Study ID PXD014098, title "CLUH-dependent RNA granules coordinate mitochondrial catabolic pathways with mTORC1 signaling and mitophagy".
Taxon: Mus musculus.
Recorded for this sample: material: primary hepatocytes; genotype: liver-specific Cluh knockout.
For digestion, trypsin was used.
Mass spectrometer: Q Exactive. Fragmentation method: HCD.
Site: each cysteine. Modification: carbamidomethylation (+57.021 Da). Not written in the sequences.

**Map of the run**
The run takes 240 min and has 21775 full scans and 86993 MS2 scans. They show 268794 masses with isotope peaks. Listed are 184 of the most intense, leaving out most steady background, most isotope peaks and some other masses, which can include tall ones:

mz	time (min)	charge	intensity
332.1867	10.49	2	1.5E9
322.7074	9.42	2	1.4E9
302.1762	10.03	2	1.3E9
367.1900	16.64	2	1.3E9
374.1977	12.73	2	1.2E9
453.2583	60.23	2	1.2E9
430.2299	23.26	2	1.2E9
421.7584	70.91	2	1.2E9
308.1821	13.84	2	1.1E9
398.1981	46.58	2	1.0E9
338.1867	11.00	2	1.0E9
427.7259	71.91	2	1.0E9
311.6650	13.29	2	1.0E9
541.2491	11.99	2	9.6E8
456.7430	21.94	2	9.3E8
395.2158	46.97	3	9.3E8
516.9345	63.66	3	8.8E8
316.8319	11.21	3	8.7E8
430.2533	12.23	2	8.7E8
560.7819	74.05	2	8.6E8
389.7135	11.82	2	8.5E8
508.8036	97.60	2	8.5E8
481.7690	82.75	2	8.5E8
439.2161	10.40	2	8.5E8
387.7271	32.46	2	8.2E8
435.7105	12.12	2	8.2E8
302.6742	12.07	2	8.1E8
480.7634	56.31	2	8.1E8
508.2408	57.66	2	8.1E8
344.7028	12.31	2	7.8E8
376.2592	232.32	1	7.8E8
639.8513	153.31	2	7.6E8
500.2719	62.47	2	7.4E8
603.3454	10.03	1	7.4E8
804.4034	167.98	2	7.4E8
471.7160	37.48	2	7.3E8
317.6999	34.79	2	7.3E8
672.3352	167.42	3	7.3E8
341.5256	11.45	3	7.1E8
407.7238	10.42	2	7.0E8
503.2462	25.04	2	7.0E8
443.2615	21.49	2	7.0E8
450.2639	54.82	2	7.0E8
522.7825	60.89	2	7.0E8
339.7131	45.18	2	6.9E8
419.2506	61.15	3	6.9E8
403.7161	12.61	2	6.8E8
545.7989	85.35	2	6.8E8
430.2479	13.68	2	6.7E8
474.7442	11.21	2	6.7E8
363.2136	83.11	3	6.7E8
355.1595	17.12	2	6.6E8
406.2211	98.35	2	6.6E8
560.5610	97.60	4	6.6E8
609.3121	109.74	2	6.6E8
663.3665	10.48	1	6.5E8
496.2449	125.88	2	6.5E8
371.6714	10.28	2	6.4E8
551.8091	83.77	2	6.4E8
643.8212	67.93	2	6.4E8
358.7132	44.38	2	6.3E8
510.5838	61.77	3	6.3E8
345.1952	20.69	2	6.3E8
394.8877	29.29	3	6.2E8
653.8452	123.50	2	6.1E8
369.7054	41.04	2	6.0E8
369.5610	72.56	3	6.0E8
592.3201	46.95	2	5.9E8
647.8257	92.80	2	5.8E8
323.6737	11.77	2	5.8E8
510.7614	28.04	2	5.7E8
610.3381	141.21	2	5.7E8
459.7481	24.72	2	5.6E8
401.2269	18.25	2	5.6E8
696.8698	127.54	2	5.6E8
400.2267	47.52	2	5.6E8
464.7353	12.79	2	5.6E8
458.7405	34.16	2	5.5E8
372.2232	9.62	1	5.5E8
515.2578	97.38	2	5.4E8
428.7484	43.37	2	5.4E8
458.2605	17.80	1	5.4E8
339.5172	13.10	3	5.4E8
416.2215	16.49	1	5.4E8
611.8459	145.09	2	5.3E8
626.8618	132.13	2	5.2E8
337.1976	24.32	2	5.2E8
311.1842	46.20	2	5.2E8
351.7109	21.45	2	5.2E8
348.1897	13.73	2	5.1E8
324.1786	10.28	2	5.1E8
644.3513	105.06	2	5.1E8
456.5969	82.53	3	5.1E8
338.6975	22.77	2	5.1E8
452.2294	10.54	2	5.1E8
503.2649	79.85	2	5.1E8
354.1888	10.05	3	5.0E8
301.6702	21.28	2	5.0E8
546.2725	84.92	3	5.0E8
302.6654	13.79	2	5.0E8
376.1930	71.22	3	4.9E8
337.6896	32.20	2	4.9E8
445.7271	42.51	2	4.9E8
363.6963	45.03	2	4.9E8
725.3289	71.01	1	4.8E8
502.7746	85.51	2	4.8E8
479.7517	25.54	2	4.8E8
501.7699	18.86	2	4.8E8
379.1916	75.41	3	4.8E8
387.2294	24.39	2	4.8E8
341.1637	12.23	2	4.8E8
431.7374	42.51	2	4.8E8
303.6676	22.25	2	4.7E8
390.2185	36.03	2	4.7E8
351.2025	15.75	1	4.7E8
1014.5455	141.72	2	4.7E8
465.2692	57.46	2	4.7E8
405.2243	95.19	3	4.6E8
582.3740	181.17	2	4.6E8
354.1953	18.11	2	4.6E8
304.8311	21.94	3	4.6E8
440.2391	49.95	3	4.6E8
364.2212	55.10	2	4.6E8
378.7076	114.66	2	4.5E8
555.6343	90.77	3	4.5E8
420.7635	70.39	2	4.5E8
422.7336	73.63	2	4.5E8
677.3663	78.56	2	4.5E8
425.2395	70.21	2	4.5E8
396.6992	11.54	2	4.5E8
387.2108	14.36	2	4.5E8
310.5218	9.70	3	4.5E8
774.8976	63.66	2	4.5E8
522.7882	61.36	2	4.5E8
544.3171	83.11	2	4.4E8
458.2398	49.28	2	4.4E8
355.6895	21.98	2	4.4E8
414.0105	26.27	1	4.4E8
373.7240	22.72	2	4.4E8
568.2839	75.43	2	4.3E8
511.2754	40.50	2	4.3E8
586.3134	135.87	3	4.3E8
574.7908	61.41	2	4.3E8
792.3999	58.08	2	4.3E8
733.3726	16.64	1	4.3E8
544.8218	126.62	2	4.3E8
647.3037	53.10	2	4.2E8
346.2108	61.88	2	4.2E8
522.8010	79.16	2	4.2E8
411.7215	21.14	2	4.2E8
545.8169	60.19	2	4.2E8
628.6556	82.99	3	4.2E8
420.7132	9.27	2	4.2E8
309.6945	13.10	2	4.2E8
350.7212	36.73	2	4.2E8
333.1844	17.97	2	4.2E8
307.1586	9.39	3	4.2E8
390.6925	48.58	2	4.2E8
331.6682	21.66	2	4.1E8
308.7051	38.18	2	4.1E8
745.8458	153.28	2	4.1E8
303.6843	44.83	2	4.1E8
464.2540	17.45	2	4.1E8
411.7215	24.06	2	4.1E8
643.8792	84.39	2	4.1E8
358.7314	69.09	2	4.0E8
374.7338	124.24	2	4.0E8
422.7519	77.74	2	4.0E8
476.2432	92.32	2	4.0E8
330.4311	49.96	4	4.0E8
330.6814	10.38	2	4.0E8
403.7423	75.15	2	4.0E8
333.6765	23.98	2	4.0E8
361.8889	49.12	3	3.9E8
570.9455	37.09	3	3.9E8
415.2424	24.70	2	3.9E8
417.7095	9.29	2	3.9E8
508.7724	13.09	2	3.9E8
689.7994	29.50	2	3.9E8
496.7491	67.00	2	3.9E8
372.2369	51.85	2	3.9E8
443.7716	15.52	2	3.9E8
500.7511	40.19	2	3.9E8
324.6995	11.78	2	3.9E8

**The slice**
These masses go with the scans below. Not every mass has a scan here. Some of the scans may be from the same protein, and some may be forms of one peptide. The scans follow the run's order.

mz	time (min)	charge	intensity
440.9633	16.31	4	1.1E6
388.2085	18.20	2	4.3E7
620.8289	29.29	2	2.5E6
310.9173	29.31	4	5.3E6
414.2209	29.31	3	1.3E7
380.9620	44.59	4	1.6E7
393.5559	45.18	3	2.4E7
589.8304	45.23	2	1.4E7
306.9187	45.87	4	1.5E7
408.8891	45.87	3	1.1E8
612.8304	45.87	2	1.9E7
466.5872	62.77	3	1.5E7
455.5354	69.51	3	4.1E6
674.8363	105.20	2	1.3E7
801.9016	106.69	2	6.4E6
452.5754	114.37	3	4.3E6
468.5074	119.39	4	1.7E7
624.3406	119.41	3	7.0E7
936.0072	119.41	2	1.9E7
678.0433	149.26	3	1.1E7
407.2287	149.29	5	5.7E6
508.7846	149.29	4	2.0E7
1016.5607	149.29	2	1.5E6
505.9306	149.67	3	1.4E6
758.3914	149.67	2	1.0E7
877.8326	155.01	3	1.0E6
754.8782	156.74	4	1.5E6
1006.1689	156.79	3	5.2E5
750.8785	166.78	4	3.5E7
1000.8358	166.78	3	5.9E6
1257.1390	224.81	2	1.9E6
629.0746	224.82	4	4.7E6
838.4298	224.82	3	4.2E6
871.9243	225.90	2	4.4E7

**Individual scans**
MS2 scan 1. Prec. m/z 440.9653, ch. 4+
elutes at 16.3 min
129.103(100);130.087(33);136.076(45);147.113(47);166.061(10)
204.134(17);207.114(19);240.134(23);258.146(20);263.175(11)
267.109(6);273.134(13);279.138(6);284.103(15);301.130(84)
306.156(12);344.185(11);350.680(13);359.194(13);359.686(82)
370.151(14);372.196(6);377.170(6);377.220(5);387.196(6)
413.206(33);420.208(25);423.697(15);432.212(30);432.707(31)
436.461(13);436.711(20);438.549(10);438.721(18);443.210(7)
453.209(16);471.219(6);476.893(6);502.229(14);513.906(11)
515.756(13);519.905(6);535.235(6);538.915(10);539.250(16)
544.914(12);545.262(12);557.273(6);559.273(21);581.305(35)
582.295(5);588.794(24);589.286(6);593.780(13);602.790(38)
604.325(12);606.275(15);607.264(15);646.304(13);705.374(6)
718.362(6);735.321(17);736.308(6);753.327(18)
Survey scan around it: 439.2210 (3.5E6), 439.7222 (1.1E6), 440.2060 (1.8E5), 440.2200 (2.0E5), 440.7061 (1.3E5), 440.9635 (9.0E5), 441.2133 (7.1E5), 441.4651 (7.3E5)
Marked peaks:
147.113 y1 +K
204.134 y2 +G
420.208 y4 +SE
557.273 y5 +H
279.138 y5 2+
443.210 y9 2+
387.196 b3 +RTE
502.229 b4 +D
438.721 b7 2+ +RFA
515.756 b9 2+ +PG
559.273 b10 2+ +S
602.790 b11 2+ +S
476.893 b13 3+ +HS
519.905 b14 3+ +E
538.915 b15 3+ +G
129.103 y1-H2O
130.087 y1-NH3
539.250 y5-H2O
593.780 b11-H2O 2+
436.461 prec-H2O 4+
436.711 prec-NH3 4+
Proposed peptides:
* RTEDRFAPGSSHSEGK (confidence 0.99)
Source protein: Leucine zipper protein 1 (Luzp1, Q8R4U7)

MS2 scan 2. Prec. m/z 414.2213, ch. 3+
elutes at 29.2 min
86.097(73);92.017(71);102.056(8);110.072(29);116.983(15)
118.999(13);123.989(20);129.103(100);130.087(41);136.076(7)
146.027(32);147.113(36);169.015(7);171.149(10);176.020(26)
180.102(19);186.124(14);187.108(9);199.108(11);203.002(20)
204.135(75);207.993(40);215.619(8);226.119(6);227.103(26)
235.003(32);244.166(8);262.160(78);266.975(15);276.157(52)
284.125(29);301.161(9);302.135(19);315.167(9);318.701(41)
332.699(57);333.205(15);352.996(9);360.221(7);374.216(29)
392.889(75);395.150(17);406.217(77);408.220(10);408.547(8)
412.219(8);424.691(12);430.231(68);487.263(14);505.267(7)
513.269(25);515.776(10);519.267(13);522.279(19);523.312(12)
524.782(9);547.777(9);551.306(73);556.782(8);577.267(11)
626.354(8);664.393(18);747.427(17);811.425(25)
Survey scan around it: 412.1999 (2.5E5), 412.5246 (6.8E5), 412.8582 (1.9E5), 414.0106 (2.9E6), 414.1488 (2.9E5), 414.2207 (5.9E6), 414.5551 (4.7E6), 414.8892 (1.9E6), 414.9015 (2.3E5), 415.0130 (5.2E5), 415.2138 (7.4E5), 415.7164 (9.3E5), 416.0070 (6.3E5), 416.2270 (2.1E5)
Marked peaks:
147.113 y1 +K
204.135 y2 +G
430.231 y4 +PE
215.619 y4 2+
577.267 y5 +M[Oxidation]
301.161 b3 +GSR
551.306 b5 +LH
276.157 b5 2+
664.393 b6 +L
332.699 b6 2+
811.425 b7 +M[Oxidation]
406.217 b7 2+
519.267 b9 2+ +PE
547.777 b10 2+ +G
129.103 y1-H2O
130.087 y1-NH3
186.124 y2-H2O
187.108 y2-NH3
315.167 y3-H2O
412.219 y4-H2O
513.269 y5-CH4SO
626.354 y6-CH4SO
747.427 b7-CH4SO
523.312 a5
392.889 prec-CH4SO 3+
408.220 prec-H2O 3+
408.547 prec-NH3 3+
199.108 PE-CO internal
227.103 PE internal
284.125 PEG internal
86.097 L/I immonium
102.056 E immonium
110.072 H immonium
Proposed peptides:
* GSRLHLM[Oxidation]PEGK (confidence 0.99)
Source protein: Serine hydrolase BPHL (Bphl, Q8R164)

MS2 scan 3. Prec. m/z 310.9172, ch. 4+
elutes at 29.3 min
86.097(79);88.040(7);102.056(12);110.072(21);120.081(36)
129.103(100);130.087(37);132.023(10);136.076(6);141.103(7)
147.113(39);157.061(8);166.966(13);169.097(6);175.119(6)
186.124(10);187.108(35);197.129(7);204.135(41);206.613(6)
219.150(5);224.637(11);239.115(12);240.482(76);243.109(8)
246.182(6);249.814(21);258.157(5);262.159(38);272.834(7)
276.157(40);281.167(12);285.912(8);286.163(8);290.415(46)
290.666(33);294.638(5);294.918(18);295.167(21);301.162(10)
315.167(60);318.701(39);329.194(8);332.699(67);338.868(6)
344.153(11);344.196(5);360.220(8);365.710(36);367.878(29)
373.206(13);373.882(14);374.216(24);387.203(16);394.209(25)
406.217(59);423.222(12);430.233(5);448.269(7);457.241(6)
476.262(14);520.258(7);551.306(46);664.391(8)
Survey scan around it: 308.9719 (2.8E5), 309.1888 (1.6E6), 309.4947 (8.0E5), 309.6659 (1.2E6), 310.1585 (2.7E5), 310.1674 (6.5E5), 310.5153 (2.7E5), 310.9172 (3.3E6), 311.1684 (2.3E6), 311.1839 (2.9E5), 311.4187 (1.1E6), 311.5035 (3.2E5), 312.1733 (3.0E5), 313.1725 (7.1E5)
The same neutral mass as scan 2, in a different charge state and at about the same time. The peaks in common include scan 2's b5, b5 2+, b6, b6 2+, b7 2+, y1, y2 and y4.
Marked peaks:
147.113 y1 +K
204.135 y2 +G
430.233 y4 +PE
301.162 b3 +GSR
551.306 b5 +LH
276.157 b5 2+
664.391 b6 +L
332.699 b6 2+
406.217 b7 2+ +M[Oxidation]
129.103 y1-H2O
130.087 y1-NH3
186.124 y2-H2O
187.108 y2-NH3
315.167 y3-H2O
206.613 y4-H2O 2+
294.918 prec-CH4SO 4+
86.097 L/I immonium
102.056 E immonium
110.072 H immonium
295.167 prec-CH4SO 4+ 13C
Proposed peptides:
* GSRLHLM[Oxidation]PEGK (confidence 0.99)
Source protein: Serine hydrolase BPHL (Bphl, Q8R164)

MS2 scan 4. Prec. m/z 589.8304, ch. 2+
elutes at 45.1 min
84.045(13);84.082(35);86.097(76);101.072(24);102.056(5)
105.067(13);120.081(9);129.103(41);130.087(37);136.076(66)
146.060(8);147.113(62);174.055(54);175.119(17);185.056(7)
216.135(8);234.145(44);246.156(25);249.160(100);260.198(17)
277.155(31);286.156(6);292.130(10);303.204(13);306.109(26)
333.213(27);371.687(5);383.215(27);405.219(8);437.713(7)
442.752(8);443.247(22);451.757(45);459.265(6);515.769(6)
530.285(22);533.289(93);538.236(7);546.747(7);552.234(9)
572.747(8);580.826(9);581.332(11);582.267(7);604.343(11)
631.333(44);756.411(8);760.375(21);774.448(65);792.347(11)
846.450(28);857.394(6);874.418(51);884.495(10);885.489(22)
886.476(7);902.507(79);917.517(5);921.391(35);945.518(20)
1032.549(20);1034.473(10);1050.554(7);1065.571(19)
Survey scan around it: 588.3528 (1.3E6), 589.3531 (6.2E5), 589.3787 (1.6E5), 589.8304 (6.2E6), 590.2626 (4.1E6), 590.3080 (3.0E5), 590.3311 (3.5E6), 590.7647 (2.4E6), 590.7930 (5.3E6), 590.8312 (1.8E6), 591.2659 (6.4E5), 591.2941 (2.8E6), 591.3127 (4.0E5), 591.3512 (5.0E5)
Marked peaks:
147.113 y1 +K
234.145 y2 +S
333.213 y3 +V
604.343 y5 +RD
774.448 y7 +GI
902.507 y8 +Q
451.757 y8 2+
1065.571 y9 +Y
533.289 y9 2+
277.155 b2 +IY
846.450 b7
945.518 b8 +V
1032.549 b9 +S
129.103 y1-H2O
130.087 y1-NH3
216.135 y2-H2O
884.495 y8-H2O
885.489 y8-NH3
442.752 y8-H2O 2+
443.247 y8-NH3 2+
249.160 a2
917.517 a8
580.826 prec-H2O 2+
292.130 YQ internal
84.045 Q-NH3 immonium
84.082 K-NH3 immonium
86.097 L/I immonium
101.072 Q immonium
136.076 Y immonium
581.332 prec-H2O 2+ 13C
Proposed peptides:
* IYQGIRDVSK (confidence 0.99)
Source protein: Serine hydrolase BPHL (Bphl, Q8R164)

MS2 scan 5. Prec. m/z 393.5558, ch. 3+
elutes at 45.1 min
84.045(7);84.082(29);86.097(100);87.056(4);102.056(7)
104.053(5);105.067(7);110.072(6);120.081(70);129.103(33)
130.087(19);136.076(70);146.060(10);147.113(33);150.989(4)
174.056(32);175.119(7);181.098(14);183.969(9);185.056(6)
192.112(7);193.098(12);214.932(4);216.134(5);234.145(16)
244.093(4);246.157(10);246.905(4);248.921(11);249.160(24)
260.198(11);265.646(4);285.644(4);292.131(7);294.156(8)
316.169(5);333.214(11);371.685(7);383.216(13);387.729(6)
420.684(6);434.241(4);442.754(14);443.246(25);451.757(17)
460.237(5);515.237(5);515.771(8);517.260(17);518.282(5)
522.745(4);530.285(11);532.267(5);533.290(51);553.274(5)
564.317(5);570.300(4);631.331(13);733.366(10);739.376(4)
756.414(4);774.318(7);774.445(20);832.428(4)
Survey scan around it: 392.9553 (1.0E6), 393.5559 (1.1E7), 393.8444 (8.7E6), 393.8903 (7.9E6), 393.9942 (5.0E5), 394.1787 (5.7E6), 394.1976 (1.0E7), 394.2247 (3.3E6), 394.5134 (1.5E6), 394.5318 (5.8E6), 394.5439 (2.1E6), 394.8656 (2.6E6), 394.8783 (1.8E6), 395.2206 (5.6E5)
Same neutral mass as scan 4, in a different charge state and at about the same time. The peaks in common include that scan's y1, y2, y3, y7, y8 2+ and y9 2+.
Marked peaks:
147.113 y1 +K
234.145 y2 +S
333.214 y3 +V
774.445 y7
387.729 y7 2+
451.757 y8 2+ +Q
533.290 y9 2+ +Y
129.103 y1-H2O
130.087 y1-NH3
216.134 y2-H2O
442.754 y8-H2O 2+
443.246 y8-NH3 2+
249.160 a2
292.131 YQ internal
84.045 Q-NH3 immonium
84.082 K-NH3 immonium
86.097 L/I immonium
136.076 Y immonium
Proposed peptides:
* IYQGIRDVSK (confidence 0.99)
Source protein: Serine hydrolase BPHL (Bphl, Q8R164)

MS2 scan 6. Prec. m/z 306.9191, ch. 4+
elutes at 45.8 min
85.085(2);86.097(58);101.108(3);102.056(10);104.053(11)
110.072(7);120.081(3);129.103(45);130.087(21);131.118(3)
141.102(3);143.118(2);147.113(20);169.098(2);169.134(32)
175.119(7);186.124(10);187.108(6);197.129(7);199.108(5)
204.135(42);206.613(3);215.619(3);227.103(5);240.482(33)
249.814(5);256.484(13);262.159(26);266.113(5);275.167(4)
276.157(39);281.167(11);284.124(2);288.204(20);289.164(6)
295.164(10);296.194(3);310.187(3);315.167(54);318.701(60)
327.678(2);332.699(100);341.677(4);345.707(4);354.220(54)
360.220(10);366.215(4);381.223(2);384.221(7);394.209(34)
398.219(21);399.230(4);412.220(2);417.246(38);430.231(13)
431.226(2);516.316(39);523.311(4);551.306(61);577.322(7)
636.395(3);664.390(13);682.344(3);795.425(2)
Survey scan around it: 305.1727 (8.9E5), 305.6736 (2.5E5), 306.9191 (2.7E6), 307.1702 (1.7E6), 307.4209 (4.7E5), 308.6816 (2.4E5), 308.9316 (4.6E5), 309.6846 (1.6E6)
Relative to scan 3, the neutral mass is about 15.99 Da lighter. Recurring here: that scan's b5, b5 2+, b6, b6 2+, y1, y2 and y4. Shifted by that mass, divided by the ion's charge: scan 3's b7 2+ to 398.219.
Marked peaks:
147.113 y1 +K
204.135 y2 +G
430.231 y4 +PE
215.619 y4 2+
551.306 b5
276.157 b5 2+
664.390 b6 +L
332.699 b6 2+
795.425 b7 +M
398.219 b7 2+
129.103 y1-H2O
130.087 y1-NH3
186.124 y2-H2O
187.108 y2-NH3
315.167 y3-H2O
412.220 y4-H2O
206.613 y4-H2O 2+
523.311 a5
636.395 a6
199.108 PE-CO internal
227.103 PE internal
266.113 PEG-H2O internal
284.124 PEG internal
86.097 L/I immonium
101.108 K immonium
102.056 E immonium
104.053 M immonium
110.072 H immonium
Proposed peptides:
* GSRLHLMPEGK (confidence 0.99)
Source protein: Serine hydrolase BPHL (Bphl, Q8R164)

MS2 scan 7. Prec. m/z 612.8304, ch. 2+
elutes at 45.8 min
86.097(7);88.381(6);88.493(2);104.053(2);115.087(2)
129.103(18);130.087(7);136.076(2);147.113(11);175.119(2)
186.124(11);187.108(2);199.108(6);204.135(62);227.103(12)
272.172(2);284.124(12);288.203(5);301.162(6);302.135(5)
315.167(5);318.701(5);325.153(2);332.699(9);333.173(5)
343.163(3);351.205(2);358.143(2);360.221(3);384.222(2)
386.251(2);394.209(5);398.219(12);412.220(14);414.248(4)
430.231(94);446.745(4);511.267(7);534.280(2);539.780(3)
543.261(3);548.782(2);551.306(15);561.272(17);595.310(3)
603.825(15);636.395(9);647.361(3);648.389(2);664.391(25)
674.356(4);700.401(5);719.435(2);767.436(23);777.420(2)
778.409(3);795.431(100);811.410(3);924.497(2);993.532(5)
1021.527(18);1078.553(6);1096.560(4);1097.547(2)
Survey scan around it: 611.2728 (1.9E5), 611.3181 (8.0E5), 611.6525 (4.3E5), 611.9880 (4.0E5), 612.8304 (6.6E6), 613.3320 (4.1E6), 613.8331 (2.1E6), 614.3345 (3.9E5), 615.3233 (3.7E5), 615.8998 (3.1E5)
The same neutral mass as scan 6, in a different charge state and at about the same time. The peaks in common include scan 6's b5, b6, b6 2+, b7, b7 2+, y1, y2 and y4.
Marked peaks:
147.113 y1 +K
204.135 y2 +G
430.231 y4 +PE
561.272 y5 +M
674.356 y6 +L
811.410 y7 +H
924.497 y8 +L
301.162 b3 +GSR
414.248 b4 +L
551.306 b5 +H
664.391 b6 +L
332.699 b6 2+
795.431 b7 +M
398.219 b7 2+
446.745 b8 2+ +P
1021.527 b9 +E
511.267 b9 2+
1078.553 b10 +G
539.780 b10 2+
129.103 y1-H2O
130.087 y1-NH3
186.124 y2-H2O
187.108 y2-NH3
315.167 y3-H2O
412.220 y4-H2O
543.261 y5-H2O
534.280 b5-NH3
647.361 b6-NH3
777.420 b7-H2O
778.409 b7-NH3
386.251 a4
636.395 a6
767.436 a7
993.532 a9
603.825 prec-H2O 2+
199.108 PE-CO internal
227.103 PE internal
284.124 PEG internal
358.143 MPE internal
86.097 L/I immonium
104.053 M immonium
Proposed peptides:
* GSRLHLMPEGK (confidence 0.99)
Source protein: Serine hydrolase BPHL (Bphl, Q8R164)

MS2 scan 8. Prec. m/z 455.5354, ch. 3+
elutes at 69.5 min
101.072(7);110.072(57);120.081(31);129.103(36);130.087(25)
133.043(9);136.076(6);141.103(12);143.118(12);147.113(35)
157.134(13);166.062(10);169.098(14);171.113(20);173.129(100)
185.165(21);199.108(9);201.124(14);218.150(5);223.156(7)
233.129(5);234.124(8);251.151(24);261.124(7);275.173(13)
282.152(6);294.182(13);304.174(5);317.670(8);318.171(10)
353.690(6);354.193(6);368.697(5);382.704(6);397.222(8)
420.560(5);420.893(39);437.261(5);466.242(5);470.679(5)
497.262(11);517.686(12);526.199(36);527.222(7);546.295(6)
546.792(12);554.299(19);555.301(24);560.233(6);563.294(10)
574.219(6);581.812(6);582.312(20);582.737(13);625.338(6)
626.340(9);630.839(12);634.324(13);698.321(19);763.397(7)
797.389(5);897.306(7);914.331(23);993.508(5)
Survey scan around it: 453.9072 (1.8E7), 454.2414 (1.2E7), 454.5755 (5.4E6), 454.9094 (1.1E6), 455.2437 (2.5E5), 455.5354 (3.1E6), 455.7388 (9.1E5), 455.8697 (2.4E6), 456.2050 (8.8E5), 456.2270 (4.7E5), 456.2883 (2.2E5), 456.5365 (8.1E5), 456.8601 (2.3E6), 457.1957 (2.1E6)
Marked peaks: no ion series assigned
Proposed peptides: no reliable match

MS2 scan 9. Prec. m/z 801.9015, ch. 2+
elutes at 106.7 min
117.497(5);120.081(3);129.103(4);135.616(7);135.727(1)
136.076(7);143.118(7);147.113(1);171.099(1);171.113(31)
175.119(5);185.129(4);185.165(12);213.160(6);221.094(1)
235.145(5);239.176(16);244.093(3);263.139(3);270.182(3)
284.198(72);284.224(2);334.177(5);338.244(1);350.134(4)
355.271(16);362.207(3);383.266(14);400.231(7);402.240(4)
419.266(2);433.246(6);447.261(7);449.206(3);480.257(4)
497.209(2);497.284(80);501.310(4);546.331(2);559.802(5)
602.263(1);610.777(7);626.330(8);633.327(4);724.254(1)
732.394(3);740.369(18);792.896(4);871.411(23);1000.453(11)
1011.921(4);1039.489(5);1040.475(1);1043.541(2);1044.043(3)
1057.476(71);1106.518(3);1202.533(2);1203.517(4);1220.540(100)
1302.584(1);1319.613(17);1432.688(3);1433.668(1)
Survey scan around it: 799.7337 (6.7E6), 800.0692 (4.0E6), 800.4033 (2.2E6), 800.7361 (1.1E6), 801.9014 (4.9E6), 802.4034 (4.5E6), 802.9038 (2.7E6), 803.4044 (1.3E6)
Marked peaks: no ion series assigned
Proposed peptides: unidentified

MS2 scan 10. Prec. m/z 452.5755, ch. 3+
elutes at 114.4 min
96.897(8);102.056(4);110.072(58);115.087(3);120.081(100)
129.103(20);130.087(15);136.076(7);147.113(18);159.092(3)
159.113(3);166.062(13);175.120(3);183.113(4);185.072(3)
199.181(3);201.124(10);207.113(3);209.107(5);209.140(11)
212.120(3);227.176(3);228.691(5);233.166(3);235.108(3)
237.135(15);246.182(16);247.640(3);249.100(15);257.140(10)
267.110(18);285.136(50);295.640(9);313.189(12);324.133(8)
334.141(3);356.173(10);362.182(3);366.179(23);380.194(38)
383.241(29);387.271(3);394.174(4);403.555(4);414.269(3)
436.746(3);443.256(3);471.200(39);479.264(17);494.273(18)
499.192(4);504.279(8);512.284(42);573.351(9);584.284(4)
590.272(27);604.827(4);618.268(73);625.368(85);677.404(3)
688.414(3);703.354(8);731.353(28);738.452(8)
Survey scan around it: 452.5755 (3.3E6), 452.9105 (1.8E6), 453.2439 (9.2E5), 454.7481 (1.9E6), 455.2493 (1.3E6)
Marked peaks:
147.113 y1 +K
246.182 y2 +V
383.241 y3 +H
512.284 y4 +Q[Deamidated]
625.368 y5 +L
313.189 y5 2+
738.452 y6 +L
604.827 y10 2+
403.555 y10 3+
285.136 b2 +FH
356.173 b3 +A
471.200 b4 +D
618.268 b5 +F
731.353 b6 +L
366.179 b6 2+
129.103 y1-H2O
130.087 y1-NH3
494.273 y4-H2O
257.140 a2
590.272 a5
703.354 a6
199.181 LL-CO internal
209.140 HV-CO internal
227.176 LL internal
237.135 HV internal
267.110 Q[Deamidated]H internal
324.133 HAD internal
334.141 ADF internal
380.194 LQ[Deamidated]H internal
479.264 LQ[Deamidated]HV internal
110.072 H immonium
120.081 F immonium
Proposed peptides:
* FHADFLLQ[Deamidated]HVK (confidence 0.99)
Source protein: Serine hydrolase BPHL (Bphl, Q8R164)

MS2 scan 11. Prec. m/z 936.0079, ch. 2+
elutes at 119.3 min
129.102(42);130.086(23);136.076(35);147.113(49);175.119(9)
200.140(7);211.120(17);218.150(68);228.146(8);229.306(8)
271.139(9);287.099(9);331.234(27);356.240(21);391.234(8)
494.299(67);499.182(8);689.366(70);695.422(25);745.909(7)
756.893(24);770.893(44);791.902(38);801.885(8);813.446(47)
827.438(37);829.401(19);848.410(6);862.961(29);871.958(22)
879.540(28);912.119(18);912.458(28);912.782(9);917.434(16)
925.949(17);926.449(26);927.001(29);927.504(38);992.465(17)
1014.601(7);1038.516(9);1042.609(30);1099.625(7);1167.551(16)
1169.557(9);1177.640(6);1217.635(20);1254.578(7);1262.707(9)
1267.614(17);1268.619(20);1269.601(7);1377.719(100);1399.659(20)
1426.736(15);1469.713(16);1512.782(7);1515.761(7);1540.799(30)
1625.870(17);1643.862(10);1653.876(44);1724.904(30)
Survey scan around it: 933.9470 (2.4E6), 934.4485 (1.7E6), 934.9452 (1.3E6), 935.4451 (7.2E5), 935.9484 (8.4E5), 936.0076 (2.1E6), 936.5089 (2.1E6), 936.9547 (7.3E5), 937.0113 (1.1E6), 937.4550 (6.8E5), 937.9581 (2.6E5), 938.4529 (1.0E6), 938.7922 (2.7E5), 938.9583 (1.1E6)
Marked peaks:
147.113 y1 +K
218.150 y2 +A
331.234 y3 +L
494.299 y4 +Y
829.401 y7 +GYD
992.465 y8 +Y
1515.761 y13
1643.862 y14 +K
228.146 b2 +AR
356.240 b3 +K
695.422 b6 +PLE
879.540 b8 +AL
1042.609 b9 +Y
1099.625 b10 +G
1262.707 b11 +Y
1377.719 b12 +D
689.366 b12 2+
1540.799 b13 +Y
770.893 b13 2+
1653.876 b14 +L
827.438 b14 2+
1724.904 b15 +A
862.961 b15 2+
129.102 y1-H2O
130.086 y1-NH3
200.140 y2-H2O
1625.870 y14-H2O
813.446 y14-H2O 2+
211.120 b2-NH3
1512.782 a13
927.001 prec-H2O 2+
927.504 prec-NH3 2+
499.182 YGYD internal
136.076 Y immonium
Proposed peptides:
* ARKPLEALYGYDYLAK (confidence 0.99)
Source protein: Serine hydrolase BPHL (Bphl, Q8R164)

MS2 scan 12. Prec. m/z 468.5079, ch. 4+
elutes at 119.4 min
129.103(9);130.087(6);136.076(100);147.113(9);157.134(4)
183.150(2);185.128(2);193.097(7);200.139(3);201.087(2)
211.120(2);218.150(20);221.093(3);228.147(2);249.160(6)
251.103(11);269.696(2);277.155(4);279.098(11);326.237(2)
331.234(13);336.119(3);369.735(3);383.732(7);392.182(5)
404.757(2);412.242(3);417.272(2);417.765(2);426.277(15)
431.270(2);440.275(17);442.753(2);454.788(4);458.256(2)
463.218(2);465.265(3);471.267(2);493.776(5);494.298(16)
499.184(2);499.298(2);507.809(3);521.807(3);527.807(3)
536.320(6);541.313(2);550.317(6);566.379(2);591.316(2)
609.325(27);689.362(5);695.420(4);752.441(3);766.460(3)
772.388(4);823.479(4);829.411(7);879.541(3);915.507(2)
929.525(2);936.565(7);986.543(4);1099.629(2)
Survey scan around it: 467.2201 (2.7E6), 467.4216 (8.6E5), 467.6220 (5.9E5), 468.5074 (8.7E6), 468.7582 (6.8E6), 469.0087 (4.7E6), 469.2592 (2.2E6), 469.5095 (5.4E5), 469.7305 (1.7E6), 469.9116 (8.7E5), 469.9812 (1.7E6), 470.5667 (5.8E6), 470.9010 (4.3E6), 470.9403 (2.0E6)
Same neutral mass as scan 11, at another charge and at about the same time. Recurring here: that scan's b8, b10, b12 2+, y1, y2, y3, y4 and y7.
Marked peaks:
147.113 y1 +K
218.150 y2 +A
331.234 y3 +L
494.298 y4 +Y
609.325 y5 +D
772.388 y6 +Y
829.411 y7 +G
228.147 b2 +AR
566.379 b5 +KPL
695.420 b6 +E
766.460 b7 +A
383.732 b7 2+
879.541 b8 +L
440.275 b8 2+
521.807 b9 2+ +Y
1099.629 b10 +G
550.317 b10 2+
689.362 b12 2+ +YD
129.103 y1-H2O
130.087 y1-NH3
200.139 y2-H2O
591.316 y5-H2O
211.120 b2-NH3
431.270 b8-H2O 2+
541.313 b10-H2O 2+
157.134 AL-CO internal
185.128 AL internal
193.097 YG-CO internal
201.087 EA internal
221.093 YG internal
249.160 LY-CO internal
251.103 YD-CO internal
277.155 LY internal
279.098 YD internal
336.119 GYD internal
392.182 DYL internal
463.218 DYLA internal
499.184 YGYD internal
136.076 Y immonium
Proposed peptides:
* ARKPLEALYGYDYLAK (confidence 0.99)
Source protein: Serine hydrolase BPHL (Bphl, Q8R164)

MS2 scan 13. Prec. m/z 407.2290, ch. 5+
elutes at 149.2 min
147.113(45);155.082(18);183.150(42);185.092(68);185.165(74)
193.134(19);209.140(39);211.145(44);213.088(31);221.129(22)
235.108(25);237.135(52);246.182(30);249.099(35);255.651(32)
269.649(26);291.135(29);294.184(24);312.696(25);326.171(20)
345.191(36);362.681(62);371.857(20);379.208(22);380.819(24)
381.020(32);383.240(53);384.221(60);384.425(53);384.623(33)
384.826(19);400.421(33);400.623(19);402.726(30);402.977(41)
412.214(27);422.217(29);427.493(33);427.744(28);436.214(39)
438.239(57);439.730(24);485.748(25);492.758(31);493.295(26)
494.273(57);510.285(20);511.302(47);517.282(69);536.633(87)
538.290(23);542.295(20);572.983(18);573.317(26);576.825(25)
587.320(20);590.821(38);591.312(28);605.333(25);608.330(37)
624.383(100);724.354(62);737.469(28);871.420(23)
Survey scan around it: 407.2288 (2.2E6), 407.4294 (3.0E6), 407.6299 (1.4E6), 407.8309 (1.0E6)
Compared with scan 10, the neutral mass is about 676.40 Da heavier. The peaks in common include that scan's y1, y2 and y3.
Marked peaks:
147.113 y1 +K
246.182 y2 +V
383.240 y3 +H
511.302 y4 +Q
624.383 y5 +L
312.696 y5 2+
737.469 y6 +L
536.633 y13 3+
384.221 y16 5+ +PLV
213.088 b2 +DP
326.171 b3 +L
517.282 b9 2+
345.191 b9 3+
494.273 y4-NH3
185.092 a2
379.208 LQH internal
538.290 PRFH internal
724.354 PRFHAD internal
384.425 y16 5+ 13C
384.623 y16 5+ 13C2
384.826 y16 5+ 13C3
Proposed peptides:
* DPLVPRFHADFLLQHVK (confidence 0.99)
Source protein: Serine hydrolase BPHL (Bphl, Q8R164)

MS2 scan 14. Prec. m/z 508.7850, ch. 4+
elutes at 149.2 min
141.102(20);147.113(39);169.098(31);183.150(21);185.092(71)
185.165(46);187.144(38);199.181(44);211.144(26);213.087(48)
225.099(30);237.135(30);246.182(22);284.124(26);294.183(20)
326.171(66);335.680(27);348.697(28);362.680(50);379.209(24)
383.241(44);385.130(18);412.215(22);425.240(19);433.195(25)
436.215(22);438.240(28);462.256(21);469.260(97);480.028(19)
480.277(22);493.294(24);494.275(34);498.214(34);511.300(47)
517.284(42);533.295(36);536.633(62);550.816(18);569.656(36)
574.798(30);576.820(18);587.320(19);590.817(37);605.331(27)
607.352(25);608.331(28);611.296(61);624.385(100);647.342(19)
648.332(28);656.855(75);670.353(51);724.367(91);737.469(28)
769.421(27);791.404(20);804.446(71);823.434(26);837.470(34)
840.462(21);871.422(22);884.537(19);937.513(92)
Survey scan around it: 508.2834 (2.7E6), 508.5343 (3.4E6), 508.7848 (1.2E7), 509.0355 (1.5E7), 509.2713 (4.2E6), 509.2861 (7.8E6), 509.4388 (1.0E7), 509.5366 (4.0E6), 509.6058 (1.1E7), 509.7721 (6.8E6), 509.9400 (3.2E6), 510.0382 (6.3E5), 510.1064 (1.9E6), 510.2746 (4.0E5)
Same neutral mass as scan 13, in a different charge state and at about the same time. Recurring here: that scan's b9 2+, y1, y2, y3, y4, y5, y6 and y13 3+.
Marked peaks:
147.113 y1 +K
246.182 y2 +V
383.241 y3 +H
511.300 y4 +Q
624.385 y5 +L
737.469 y6 +L
884.537 y7 +F
804.446 y13 2+
536.633 y13 3+
569.656 y14 3+ +V
607.352 y15 3+ +L
480.028 y16 4+ +P
213.087 b2 +DP
326.171 b3 +L
425.240 b4 +V
517.284 b9 2+
574.798 b10 2+ +D
648.332 b11 2+ +F
494.275 y4-NH3
185.092 a2
379.209 LQH internal
480.277 y16 4+ 13C
Proposed peptides:
* DPLVPRFHADFLLQHVK (confidence 0.99)
Source protein: Serine hydrolase BPHL (Bphl, Q8R164)
Likely also present: LLSHCLLVTLASHHPADFTPAVHASLDK/6 at m/z 509.27, with y4 462.256, y5 533.295, b5 611.296, y6 670.353, y7 769.421, b7 837.470, y8 840.462, y9 937.513

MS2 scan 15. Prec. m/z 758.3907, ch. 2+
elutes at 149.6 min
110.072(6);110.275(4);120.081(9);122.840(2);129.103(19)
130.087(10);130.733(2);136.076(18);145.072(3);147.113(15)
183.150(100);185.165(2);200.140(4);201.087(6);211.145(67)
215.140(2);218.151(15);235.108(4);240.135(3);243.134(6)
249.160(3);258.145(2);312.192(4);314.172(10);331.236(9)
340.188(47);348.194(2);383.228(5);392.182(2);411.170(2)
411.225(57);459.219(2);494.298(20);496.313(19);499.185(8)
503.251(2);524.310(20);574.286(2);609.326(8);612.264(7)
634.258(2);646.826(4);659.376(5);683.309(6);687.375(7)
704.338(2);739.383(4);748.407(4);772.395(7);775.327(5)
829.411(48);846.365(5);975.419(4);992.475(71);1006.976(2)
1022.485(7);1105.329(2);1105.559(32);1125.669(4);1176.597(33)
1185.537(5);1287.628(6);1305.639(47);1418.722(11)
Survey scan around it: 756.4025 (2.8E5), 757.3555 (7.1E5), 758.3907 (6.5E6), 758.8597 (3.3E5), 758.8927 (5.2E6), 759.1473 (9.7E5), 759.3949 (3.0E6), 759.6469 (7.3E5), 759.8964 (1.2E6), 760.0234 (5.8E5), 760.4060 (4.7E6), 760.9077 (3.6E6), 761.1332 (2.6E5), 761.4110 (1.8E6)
Relative to scan 11, the neutral mass is about 355.23 Da lighter. Recurring here: scan 11's y1, y2, y3, y4, y7 and y8. Shifted by that mass: that scan's b6 to 340.188 (b3 here), b8 to 524.310 (b5 here), b9 to 687.375 (b6 here), b12 to 1022.485 (b9 here).
Marked peaks:
147.113 y1 +K
218.151 y2 +A
331.236 y3 +L
494.298 y4 +Y
609.326 y5 +D
772.395 y6 +Y
829.411 y7 +G
992.475 y8 +Y
1105.559 y9 +L
1176.597 y10 +A
1305.639 y11 +E
1418.722 y12 +L
211.145 b2 +PL
340.188 b3 +E
411.225 b4 +A
524.310 b5 +L
687.375 b6 +Y
1022.485 b9 +GYD
129.103 y1-H2O
130.087 y1-NH3
200.140 y2-H2O
1287.628 y11-H2O
183.150 a2
312.192 a3
383.228 a4
496.313 a5
659.376 a6
201.087 EA internal
215.140 LE-CO internal
243.134 LE internal
314.172 LEA internal
348.194 ALY internal
392.182 DYL internal
499.185 YGYD internal
136.076 Y immonium
Proposed peptides:
* PLEALYGYDYLAK (confidence 0.99)
Source protein: Serine hydrolase BPHL (Bphl, Q8R164)

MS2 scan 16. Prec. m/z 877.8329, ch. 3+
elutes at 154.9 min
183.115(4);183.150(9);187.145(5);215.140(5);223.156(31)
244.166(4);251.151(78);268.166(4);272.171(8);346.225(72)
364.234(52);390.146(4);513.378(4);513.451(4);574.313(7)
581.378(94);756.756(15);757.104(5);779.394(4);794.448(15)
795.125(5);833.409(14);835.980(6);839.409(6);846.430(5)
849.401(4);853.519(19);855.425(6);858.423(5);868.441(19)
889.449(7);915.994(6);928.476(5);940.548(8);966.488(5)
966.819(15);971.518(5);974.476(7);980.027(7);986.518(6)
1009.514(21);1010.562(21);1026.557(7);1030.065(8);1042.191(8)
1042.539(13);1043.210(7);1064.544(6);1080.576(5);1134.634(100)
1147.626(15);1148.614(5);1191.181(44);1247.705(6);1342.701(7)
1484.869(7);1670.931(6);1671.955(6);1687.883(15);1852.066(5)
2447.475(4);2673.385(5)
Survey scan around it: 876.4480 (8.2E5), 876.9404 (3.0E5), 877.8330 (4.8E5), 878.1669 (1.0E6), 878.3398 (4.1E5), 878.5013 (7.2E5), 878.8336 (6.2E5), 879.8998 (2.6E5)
Marked peaks:
272.171 y2 +PR
581.378 y5 +PLV
1010.562 y9
1147.626 y10 +H
574.313 y10 2+
1670.931 y15
835.980 y15 2+
915.994 y16 2+ +C
980.027 y17 2+ +Q
1134.634 y20 2+ +PLV
756.756 y20 3+
1191.181 y21 2+ +L
794.448 y21 3+
1247.705 y22 2+ +L
251.151 b2 +HL
364.234 b3 +L
1484.869 b13
971.518 y17-NH3 2+
346.225 b3-H2O
223.156 a2
187.145 TL-CO internal
215.140 TL internal
Proposed peptides:
* HLLPLVQCPTLIVHGEKDPLVPR (confidence 0.90)
Source protein: Serine hydrolase BPHL (Bphl, Q8R164)

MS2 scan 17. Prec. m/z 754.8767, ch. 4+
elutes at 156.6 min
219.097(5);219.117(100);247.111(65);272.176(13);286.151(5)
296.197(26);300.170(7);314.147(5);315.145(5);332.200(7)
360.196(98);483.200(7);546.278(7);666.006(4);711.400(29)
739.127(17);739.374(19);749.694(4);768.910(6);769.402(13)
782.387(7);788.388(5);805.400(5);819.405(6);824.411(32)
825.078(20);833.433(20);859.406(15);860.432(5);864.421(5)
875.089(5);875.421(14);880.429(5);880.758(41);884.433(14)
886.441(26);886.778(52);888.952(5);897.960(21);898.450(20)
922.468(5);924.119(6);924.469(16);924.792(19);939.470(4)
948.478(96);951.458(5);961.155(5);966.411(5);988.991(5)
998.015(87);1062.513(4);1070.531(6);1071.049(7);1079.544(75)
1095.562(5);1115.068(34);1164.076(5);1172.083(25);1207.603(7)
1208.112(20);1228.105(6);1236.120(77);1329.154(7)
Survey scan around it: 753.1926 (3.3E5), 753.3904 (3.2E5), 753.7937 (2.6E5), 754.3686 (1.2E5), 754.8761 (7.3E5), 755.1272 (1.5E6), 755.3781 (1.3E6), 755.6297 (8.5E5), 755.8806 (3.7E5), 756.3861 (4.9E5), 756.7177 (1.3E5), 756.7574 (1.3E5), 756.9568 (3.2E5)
Marked peaks:
711.400 y12 2+
768.910 y13 2+ +D
833.433 y14 2+ +E
897.960 y15 2+ +E
948.478 y16 2+ +T
998.015 y17 2+ +V
1079.544 y18 2+ +Y
1115.068 y19 2+ +A
1172.083 y20 2+ +N
1207.603 y21 2+ +A
805.400 y21 3+
1236.120 y22 2+ +G
824.411 y22 3+
1329.154 y23 2+ +W
886.441 y23 3+
247.111 b2 +M[Oxidation]V
360.196 b3 +I
546.278 b4 +W
788.388 b7 +GAN
859.406 b8 +A
888.952 y15-H2O 2+
939.470 y16-H2O 2+
1070.531 y18-H2O 2+
296.197 b3-CH4SO
219.117 a2
332.200 a3
272.176 IW-CO internal
300.170 IW internal
314.147 GANA internal
315.145 WGA internal
886.778 y23 3+ 13C
Proposed peptides:
* M[Oxidation]VIWGANAYVTEEDSRIYQGIRDVSK (confidence 0.99)
Source protein: Serine hydrolase BPHL (Bphl, Q8R164)

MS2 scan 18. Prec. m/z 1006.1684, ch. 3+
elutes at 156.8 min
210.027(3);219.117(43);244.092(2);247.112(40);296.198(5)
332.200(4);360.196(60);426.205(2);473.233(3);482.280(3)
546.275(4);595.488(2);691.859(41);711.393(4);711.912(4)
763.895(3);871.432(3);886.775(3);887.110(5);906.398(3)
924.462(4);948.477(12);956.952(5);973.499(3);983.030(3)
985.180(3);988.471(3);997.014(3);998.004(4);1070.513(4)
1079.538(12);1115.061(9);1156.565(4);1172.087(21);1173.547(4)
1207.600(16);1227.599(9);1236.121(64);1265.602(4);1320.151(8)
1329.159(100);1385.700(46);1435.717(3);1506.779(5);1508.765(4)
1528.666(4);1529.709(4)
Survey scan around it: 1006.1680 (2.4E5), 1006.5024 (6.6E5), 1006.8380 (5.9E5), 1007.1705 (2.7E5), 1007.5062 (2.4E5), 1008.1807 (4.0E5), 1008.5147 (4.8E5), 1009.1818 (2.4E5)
The same neutral mass as scan 17, in a different charge state and at about the same time. The peaks in common include scan 17's y16 2+, y17 2+, y18 2+, y19 2+, y20 2+, y21 2+, y22 2+ and y23 2+.
Marked peaks:
711.393 y12 2+
948.477 y16 2+
998.004 y17 2+ +V
1079.538 y18 2+ +Y
1115.061 y19 2+ +A
1172.087 y20 2+ +N
1207.600 y21 2+ +A
1236.121 y22 2+ +G
1329.159 y23 2+ +W
1385.700 y24 2+ +I
247.112 b2 +M[Oxidation]V
360.196 b3 +I
546.275 b4 +W
1435.717 b25 2+
1227.599 y22-NH3 2+
1320.151 y23-H2O 2+
296.198 b3-CH4SO
482.280 b4-CH4SO
219.117 a2
332.200 a3
Proposed peptides:
* M[Oxidation]VIWGANAYVTEEDSRIYQGIRDVSK (confidence 0.90)
Source protein: Serine hydrolase BPHL (Bphl, Q8R164)

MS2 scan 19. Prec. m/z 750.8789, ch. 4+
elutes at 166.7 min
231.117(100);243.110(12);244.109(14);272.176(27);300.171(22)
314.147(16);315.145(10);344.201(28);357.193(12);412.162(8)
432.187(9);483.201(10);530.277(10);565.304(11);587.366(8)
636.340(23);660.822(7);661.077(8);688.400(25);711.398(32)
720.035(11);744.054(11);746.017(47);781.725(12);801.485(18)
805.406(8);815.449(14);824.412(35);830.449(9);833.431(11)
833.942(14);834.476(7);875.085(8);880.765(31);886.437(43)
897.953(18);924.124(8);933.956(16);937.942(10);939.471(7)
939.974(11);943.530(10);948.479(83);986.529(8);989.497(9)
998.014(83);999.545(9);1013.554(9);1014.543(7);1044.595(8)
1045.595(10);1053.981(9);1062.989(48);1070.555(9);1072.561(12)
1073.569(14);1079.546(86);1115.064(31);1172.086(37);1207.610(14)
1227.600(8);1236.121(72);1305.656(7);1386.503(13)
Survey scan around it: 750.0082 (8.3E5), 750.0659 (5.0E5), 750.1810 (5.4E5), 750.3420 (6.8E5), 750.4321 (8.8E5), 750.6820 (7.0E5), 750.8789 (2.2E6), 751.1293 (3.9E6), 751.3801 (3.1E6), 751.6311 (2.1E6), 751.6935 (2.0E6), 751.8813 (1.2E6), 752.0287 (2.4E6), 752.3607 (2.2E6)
Against scan 17, this peptide measures about 15.99 Da lighter. Shared peaks include scan 17's y18 2+, y19 2+, y20 2+, y21 2+, y21 3+, y22 2+, y22 3+ and y23 3+. Shifted by that mass: scan 17's b2 to 231.117, b3 to 344.201, b4 to 530.277.
Marked peaks:
711.398 y12 2+
833.431 y14 2+ +ED
897.953 y15 2+ +E
948.479 y16 2+ +T
998.014 y17 2+ +V
1079.546 y18 2+ +Y
720.035 y18 3+
1115.064 y19 2+ +A
1172.086 y20 2+ +N
781.725 y20 3+
1207.610 y21 2+ +A
805.406 y21 3+
1236.121 y22 2+ +G
824.412 y22 3+
886.437 y23 3+ +W
231.117 b2 +MV
344.201 b3 +I
530.277 b4 +W
939.471 y16-H2O 2+
939.974 y16-NH3 2+
989.497 y17-NH3 2+
1227.600 y22-NH3 2+
243.110 GAN internal
244.109 WG internal
272.176 IW-CO internal
300.171 IW internal
314.147 GANA internal
315.145 WGA internal
357.193 IWG internal
Proposed peptides:
* MVIWGANAYVTEEDSRIYQGIRDVSK (confidence 0.90)
Source protein: Serine hydrolase BPHL (Bphl, Q8R164)

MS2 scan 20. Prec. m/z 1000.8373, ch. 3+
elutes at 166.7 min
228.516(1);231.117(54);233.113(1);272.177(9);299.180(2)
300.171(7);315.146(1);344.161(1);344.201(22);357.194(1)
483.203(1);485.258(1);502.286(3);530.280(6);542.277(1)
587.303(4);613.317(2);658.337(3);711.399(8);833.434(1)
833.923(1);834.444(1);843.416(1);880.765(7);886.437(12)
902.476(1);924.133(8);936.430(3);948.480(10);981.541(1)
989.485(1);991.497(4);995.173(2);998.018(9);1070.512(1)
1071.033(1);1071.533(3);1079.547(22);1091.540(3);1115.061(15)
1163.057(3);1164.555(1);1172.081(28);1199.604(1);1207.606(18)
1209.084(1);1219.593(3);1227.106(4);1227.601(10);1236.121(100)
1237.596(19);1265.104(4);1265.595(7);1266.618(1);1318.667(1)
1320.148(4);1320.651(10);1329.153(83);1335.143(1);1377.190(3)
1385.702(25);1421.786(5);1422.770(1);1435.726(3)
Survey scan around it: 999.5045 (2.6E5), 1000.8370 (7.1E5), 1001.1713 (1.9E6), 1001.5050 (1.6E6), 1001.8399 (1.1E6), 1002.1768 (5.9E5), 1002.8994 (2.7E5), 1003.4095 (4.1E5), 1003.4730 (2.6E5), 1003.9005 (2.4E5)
Same neutral mass as scan 19, in a different charge state and at about the same time. Recurring here: scan 19's y16 2+, y17 2+, y18 2+, y19 2+, y20 2+, y21 2+, y22 2+ and y23 3+.
Marked peaks:
1421.786 y12
711.399 y12 2+
833.434 y14 2+ +ED
948.480 y16 2+ +TE
998.018 y17 2+ +V
1079.547 y18 2+ +Y
1115.061 y19 2+ +A
1172.081 y20 2+ +N
1207.606 y21 2+ +A
1236.121 y22 2+ +G
1329.153 y23 2+ +W
886.437 y23 3+
1385.702 y24 2+ +I
924.133 y24 3+
231.117 b2 +MV
344.201 b3 +I
530.280 b4 +W
587.303 b5 +G
658.337 b6 +A
843.416 b8 +NA
1071.033 y18-NH3 2+
1227.106 y22-H2O 2+
1227.601 y22-NH3 2+
1320.148 y23-H2O 2+
1320.651 y23-NH3 2+
1377.190 y24-NH3 2+
502.286 a4
272.177 IW-CO internal
300.171 IW internal
315.146 WGA internal
357.194 IWG internal
1071.533 y18-NH3 2+ 13C
Proposed peptides:
* MVIWGANAYVTEEDSRIYQGIRDVSK (confidence 0.90)
Source protein: Serine hydrolase BPHL (Bphl, Q8R164)

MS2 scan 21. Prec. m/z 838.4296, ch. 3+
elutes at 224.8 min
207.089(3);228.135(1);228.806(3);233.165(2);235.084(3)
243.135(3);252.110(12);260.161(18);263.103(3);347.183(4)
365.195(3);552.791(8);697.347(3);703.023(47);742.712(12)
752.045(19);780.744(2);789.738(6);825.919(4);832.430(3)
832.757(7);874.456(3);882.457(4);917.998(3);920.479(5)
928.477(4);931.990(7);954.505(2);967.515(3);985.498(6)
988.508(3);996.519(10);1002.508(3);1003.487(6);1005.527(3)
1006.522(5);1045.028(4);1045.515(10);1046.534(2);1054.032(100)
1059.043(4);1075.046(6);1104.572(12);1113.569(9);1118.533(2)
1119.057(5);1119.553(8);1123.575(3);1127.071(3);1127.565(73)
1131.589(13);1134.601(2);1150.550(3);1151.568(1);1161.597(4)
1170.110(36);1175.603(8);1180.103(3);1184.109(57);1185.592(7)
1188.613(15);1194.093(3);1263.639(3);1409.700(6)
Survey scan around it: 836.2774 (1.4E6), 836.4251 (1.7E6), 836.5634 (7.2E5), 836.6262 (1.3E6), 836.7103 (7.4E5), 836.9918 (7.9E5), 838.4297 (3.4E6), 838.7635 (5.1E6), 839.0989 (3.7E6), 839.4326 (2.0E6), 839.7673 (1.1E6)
Marked peaks:
260.161 y2 +LQ
1409.700 y11
1006.522 y16 2+
1075.046 y17 2+ +H
1131.589 y18 2+ +L
1188.613 y19 2+ +N
252.110 b2 +HN
365.195 b3 +L
1104.572 b9
552.791 b9 2+
825.919 b13 2+
882.457 b14 2+ +L
931.990 b15 2+ +V
996.519 b16 2+ +E
1054.032 b17 2+ +D
1127.565 b18 2+ +F
1184.109 b19 2+ +L
243.135 y2-NH3
1263.639 y10-NH3
1180.103 y19-NH3 2+
235.084 b2-NH3
347.183 b3-H2O
1045.028 b17-H2O 2+
1045.515 b17-NH3 2+
1119.057 b18-NH3 2+
1175.603 b19-NH3 2+
832.430 prec-H2O 3+
832.757 prec-NH3 3+
228.135 NL internal
263.103 DF internal
1119.553 b18-NH3 2+ 13C
Proposed peptides:
* HNLHLRFADEFNRLVEDFLQ (confidence 0.99)
Source protein: Serine hydrolase BPHL (Bphl, Q8R164)

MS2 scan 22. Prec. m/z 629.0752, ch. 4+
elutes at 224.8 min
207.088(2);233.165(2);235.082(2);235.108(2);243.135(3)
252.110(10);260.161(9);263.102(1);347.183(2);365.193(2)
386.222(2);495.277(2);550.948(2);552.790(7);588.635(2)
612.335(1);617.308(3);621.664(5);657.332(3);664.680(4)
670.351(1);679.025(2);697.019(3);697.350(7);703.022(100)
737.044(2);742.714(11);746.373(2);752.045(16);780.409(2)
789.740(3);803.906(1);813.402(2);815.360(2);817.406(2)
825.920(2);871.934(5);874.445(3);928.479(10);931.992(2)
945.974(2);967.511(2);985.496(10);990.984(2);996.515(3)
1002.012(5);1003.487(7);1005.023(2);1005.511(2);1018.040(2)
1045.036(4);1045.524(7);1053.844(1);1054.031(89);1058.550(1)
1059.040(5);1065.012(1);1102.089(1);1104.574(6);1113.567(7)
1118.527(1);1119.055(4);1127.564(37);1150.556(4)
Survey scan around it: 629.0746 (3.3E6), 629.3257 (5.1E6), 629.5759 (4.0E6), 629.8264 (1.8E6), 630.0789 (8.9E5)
The same neutral mass as scan 21, at another charge and at about the same time. The peaks in common include scan 21's b9, b9 2+, b13 2+, b15 2+, b16 2+, b17 2+, b18 2+ and y2.
Marked peaks:
260.161 y2 +LQ
252.110 b2 +HN
365.193 b3 +L
386.222 b6 2+ +HLR
495.277 b8 2+ +FA
1104.574 b9 +D
552.790 b9 2+
617.308 b10 2+ +E
825.920 b13 2+ +FNR
550.948 b13 3+
931.992 b15 2+ +LV
621.664 b15 3+
996.515 b16 2+ +E
664.680 b16 3+
1054.031 b17 2+ +D
703.022 b17 3+
1127.564 b18 2+ +F
752.045 b18 3+
789.740 b19 3+ +L
243.135 y2-NH3
235.082 b2-NH3
347.183 b3-H2O
817.406 b13-NH3 2+
1045.524 b17-NH3 2+
1119.055 b18-NH3 2+
235.108 DF-CO internal
263.102 DF internal
Proposed peptides:
* HNLHLRFADEFNRLVEDFLQ (confidence 0.99)
Source protein: Serine hydrolase BPHL (Bphl, Q8R164)

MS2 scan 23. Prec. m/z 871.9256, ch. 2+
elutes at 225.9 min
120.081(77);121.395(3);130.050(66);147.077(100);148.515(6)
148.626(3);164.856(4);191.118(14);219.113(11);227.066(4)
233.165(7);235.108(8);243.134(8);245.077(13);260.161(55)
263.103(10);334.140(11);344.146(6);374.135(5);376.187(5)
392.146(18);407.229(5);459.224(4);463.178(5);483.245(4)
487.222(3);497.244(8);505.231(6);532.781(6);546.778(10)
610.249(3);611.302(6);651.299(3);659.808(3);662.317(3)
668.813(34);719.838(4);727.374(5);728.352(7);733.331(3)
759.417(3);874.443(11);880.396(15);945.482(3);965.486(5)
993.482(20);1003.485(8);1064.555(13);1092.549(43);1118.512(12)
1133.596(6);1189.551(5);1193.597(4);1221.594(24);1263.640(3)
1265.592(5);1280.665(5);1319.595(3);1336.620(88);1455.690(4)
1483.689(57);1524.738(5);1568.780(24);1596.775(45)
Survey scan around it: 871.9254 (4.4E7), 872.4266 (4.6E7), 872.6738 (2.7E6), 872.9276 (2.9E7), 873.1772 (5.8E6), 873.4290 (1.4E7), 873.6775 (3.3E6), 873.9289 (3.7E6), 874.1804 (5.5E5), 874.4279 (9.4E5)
Compared with scan 21, the neutral mass is about 770.43 Da lighter. The peaks in common include scan 21's y2. Shifted by that mass, divided by the ion's charge: scan 21's b9 to 334.140 (b3 here), b14 2+ to 497.244 (b8 2+ here), b15 2+ to 546.778 (b9 2+ here), b16 2+ to 611.302 (b10 2+ here), b17 2+ to 668.813 (b11 2+ here).
Marked peaks:
147.077 y1 +Q
260.161 y2 +L
407.229 y3 +F
651.299 y5 +ED
1133.596 y9
1280.665 y10 +F
1524.738 y12 +DE
219.113 b2 +FA
334.140 b3 +D
463.178 b4 +E
610.249 b5 +F
880.396 b7 +NR
993.482 b8 +L
497.244 b8 2+
1092.549 b9 +V
546.778 b9 2+
1221.594 b10 +E
611.302 b10 2+
1336.620 b11 +D
668.813 b11 2+
1483.689 b12 +F
1596.775 b13 +L
130.050 y1-NH3
243.134 y2-NH3
505.231 y4-NH3
1263.640 y10-NH3
1319.595 b11-NH3
659.808 b11-H2O 2+
191.118 a2
965.486 a8
1064.555 a9
1193.597 a10
1455.690 a12
1568.780 a13
227.066 DE-H2O internal
235.108 DF-CO internal
245.077 DE internal
263.103 DF internal
344.146 VED internal
374.135 DEF-H2O internal
376.187 DFL internal
392.146 DEF internal
120.081 F immonium
Proposed peptides:
* FADEFNRLVEDFLQ (confidence 0.99)
Source protein: Serine hydrolase BPHL (Bphl, Q8R164)

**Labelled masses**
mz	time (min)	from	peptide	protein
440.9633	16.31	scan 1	RTEDRFAPGSSHSEGK	Luzp1
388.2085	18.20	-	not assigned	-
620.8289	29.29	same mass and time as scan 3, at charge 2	GSRLHLM[Oxidation]PEGK	Bphl
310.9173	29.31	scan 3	GSRLHLM[Oxidation]PEGK	Bphl
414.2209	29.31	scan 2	GSRLHLM[Oxidation]PEGK	Bphl
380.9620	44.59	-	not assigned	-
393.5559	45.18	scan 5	IYQGIRDVSK	Bphl
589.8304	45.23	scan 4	IYQGIRDVSK	Bphl
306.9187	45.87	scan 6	GSRLHLMPEGK	Bphl
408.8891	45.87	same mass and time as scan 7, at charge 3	GSRLHLMPEGK	Bphl
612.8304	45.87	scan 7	GSRLHLMPEGK	Bphl
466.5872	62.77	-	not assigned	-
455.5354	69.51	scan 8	not assigned	-
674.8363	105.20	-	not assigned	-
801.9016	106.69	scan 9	not assigned	-
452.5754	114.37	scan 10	FHADFLLQ[Deamidated]HVK	Bphl
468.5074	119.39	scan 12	ARKPLEALYGYDYLAK	Bphl
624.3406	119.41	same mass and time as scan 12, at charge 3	ARKPLEALYGYDYLAK	Bphl
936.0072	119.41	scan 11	ARKPLEALYGYDYLAK	Bphl
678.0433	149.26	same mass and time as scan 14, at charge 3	DPLVPRFHADFLLQHVK	Bphl
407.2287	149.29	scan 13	DPLVPRFHADFLLQHVK	Bphl
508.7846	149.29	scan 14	DPLVPRFHADFLLQHVK	Bphl
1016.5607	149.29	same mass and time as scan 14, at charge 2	DPLVPRFHADFLLQHVK	Bphl
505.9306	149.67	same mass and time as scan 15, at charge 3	PLEALYGYDYLAK	Bphl
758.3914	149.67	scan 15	PLEALYGYDYLAK	Bphl
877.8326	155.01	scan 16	HLLPLVQCPTLIVHGEKDPLVPR	Bphl
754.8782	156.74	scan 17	M[Oxidation]VIWGANAYVTEEDSRIYQGIRDVSK	Bphl
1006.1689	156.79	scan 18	M[Oxidation]VIWGANAYVTEEDSRIYQGIRDVSK	Bphl
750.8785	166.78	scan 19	MVIWGANAYVTEEDSRIYQGIRDVSK	Bphl
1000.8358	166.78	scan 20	MVIWGANAYVTEEDSRIYQGIRDVSK	Bphl
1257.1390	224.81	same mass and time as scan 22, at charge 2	HNLHLRFADEFNRLVEDFLQ	Bphl
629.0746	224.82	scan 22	HNLHLRFADEFNRLVEDFLQ	Bphl
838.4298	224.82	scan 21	HNLHLRFADEFNRLVEDFLQ	Bphl
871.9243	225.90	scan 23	FADEFNRLVEDFLQ	Bphl

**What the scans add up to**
- Scans 2, 3, 4, 5, 6, 7, 10, 11, 12, 13, 14, 15, 16, 17, 18, 19, 20, 21, 22 and 23: 10 peptides of Serine hydrolase BPHL (Bphl, Q8R164). These scans cover residues 159-184, 189-204 and 227-291 of its 291 residues.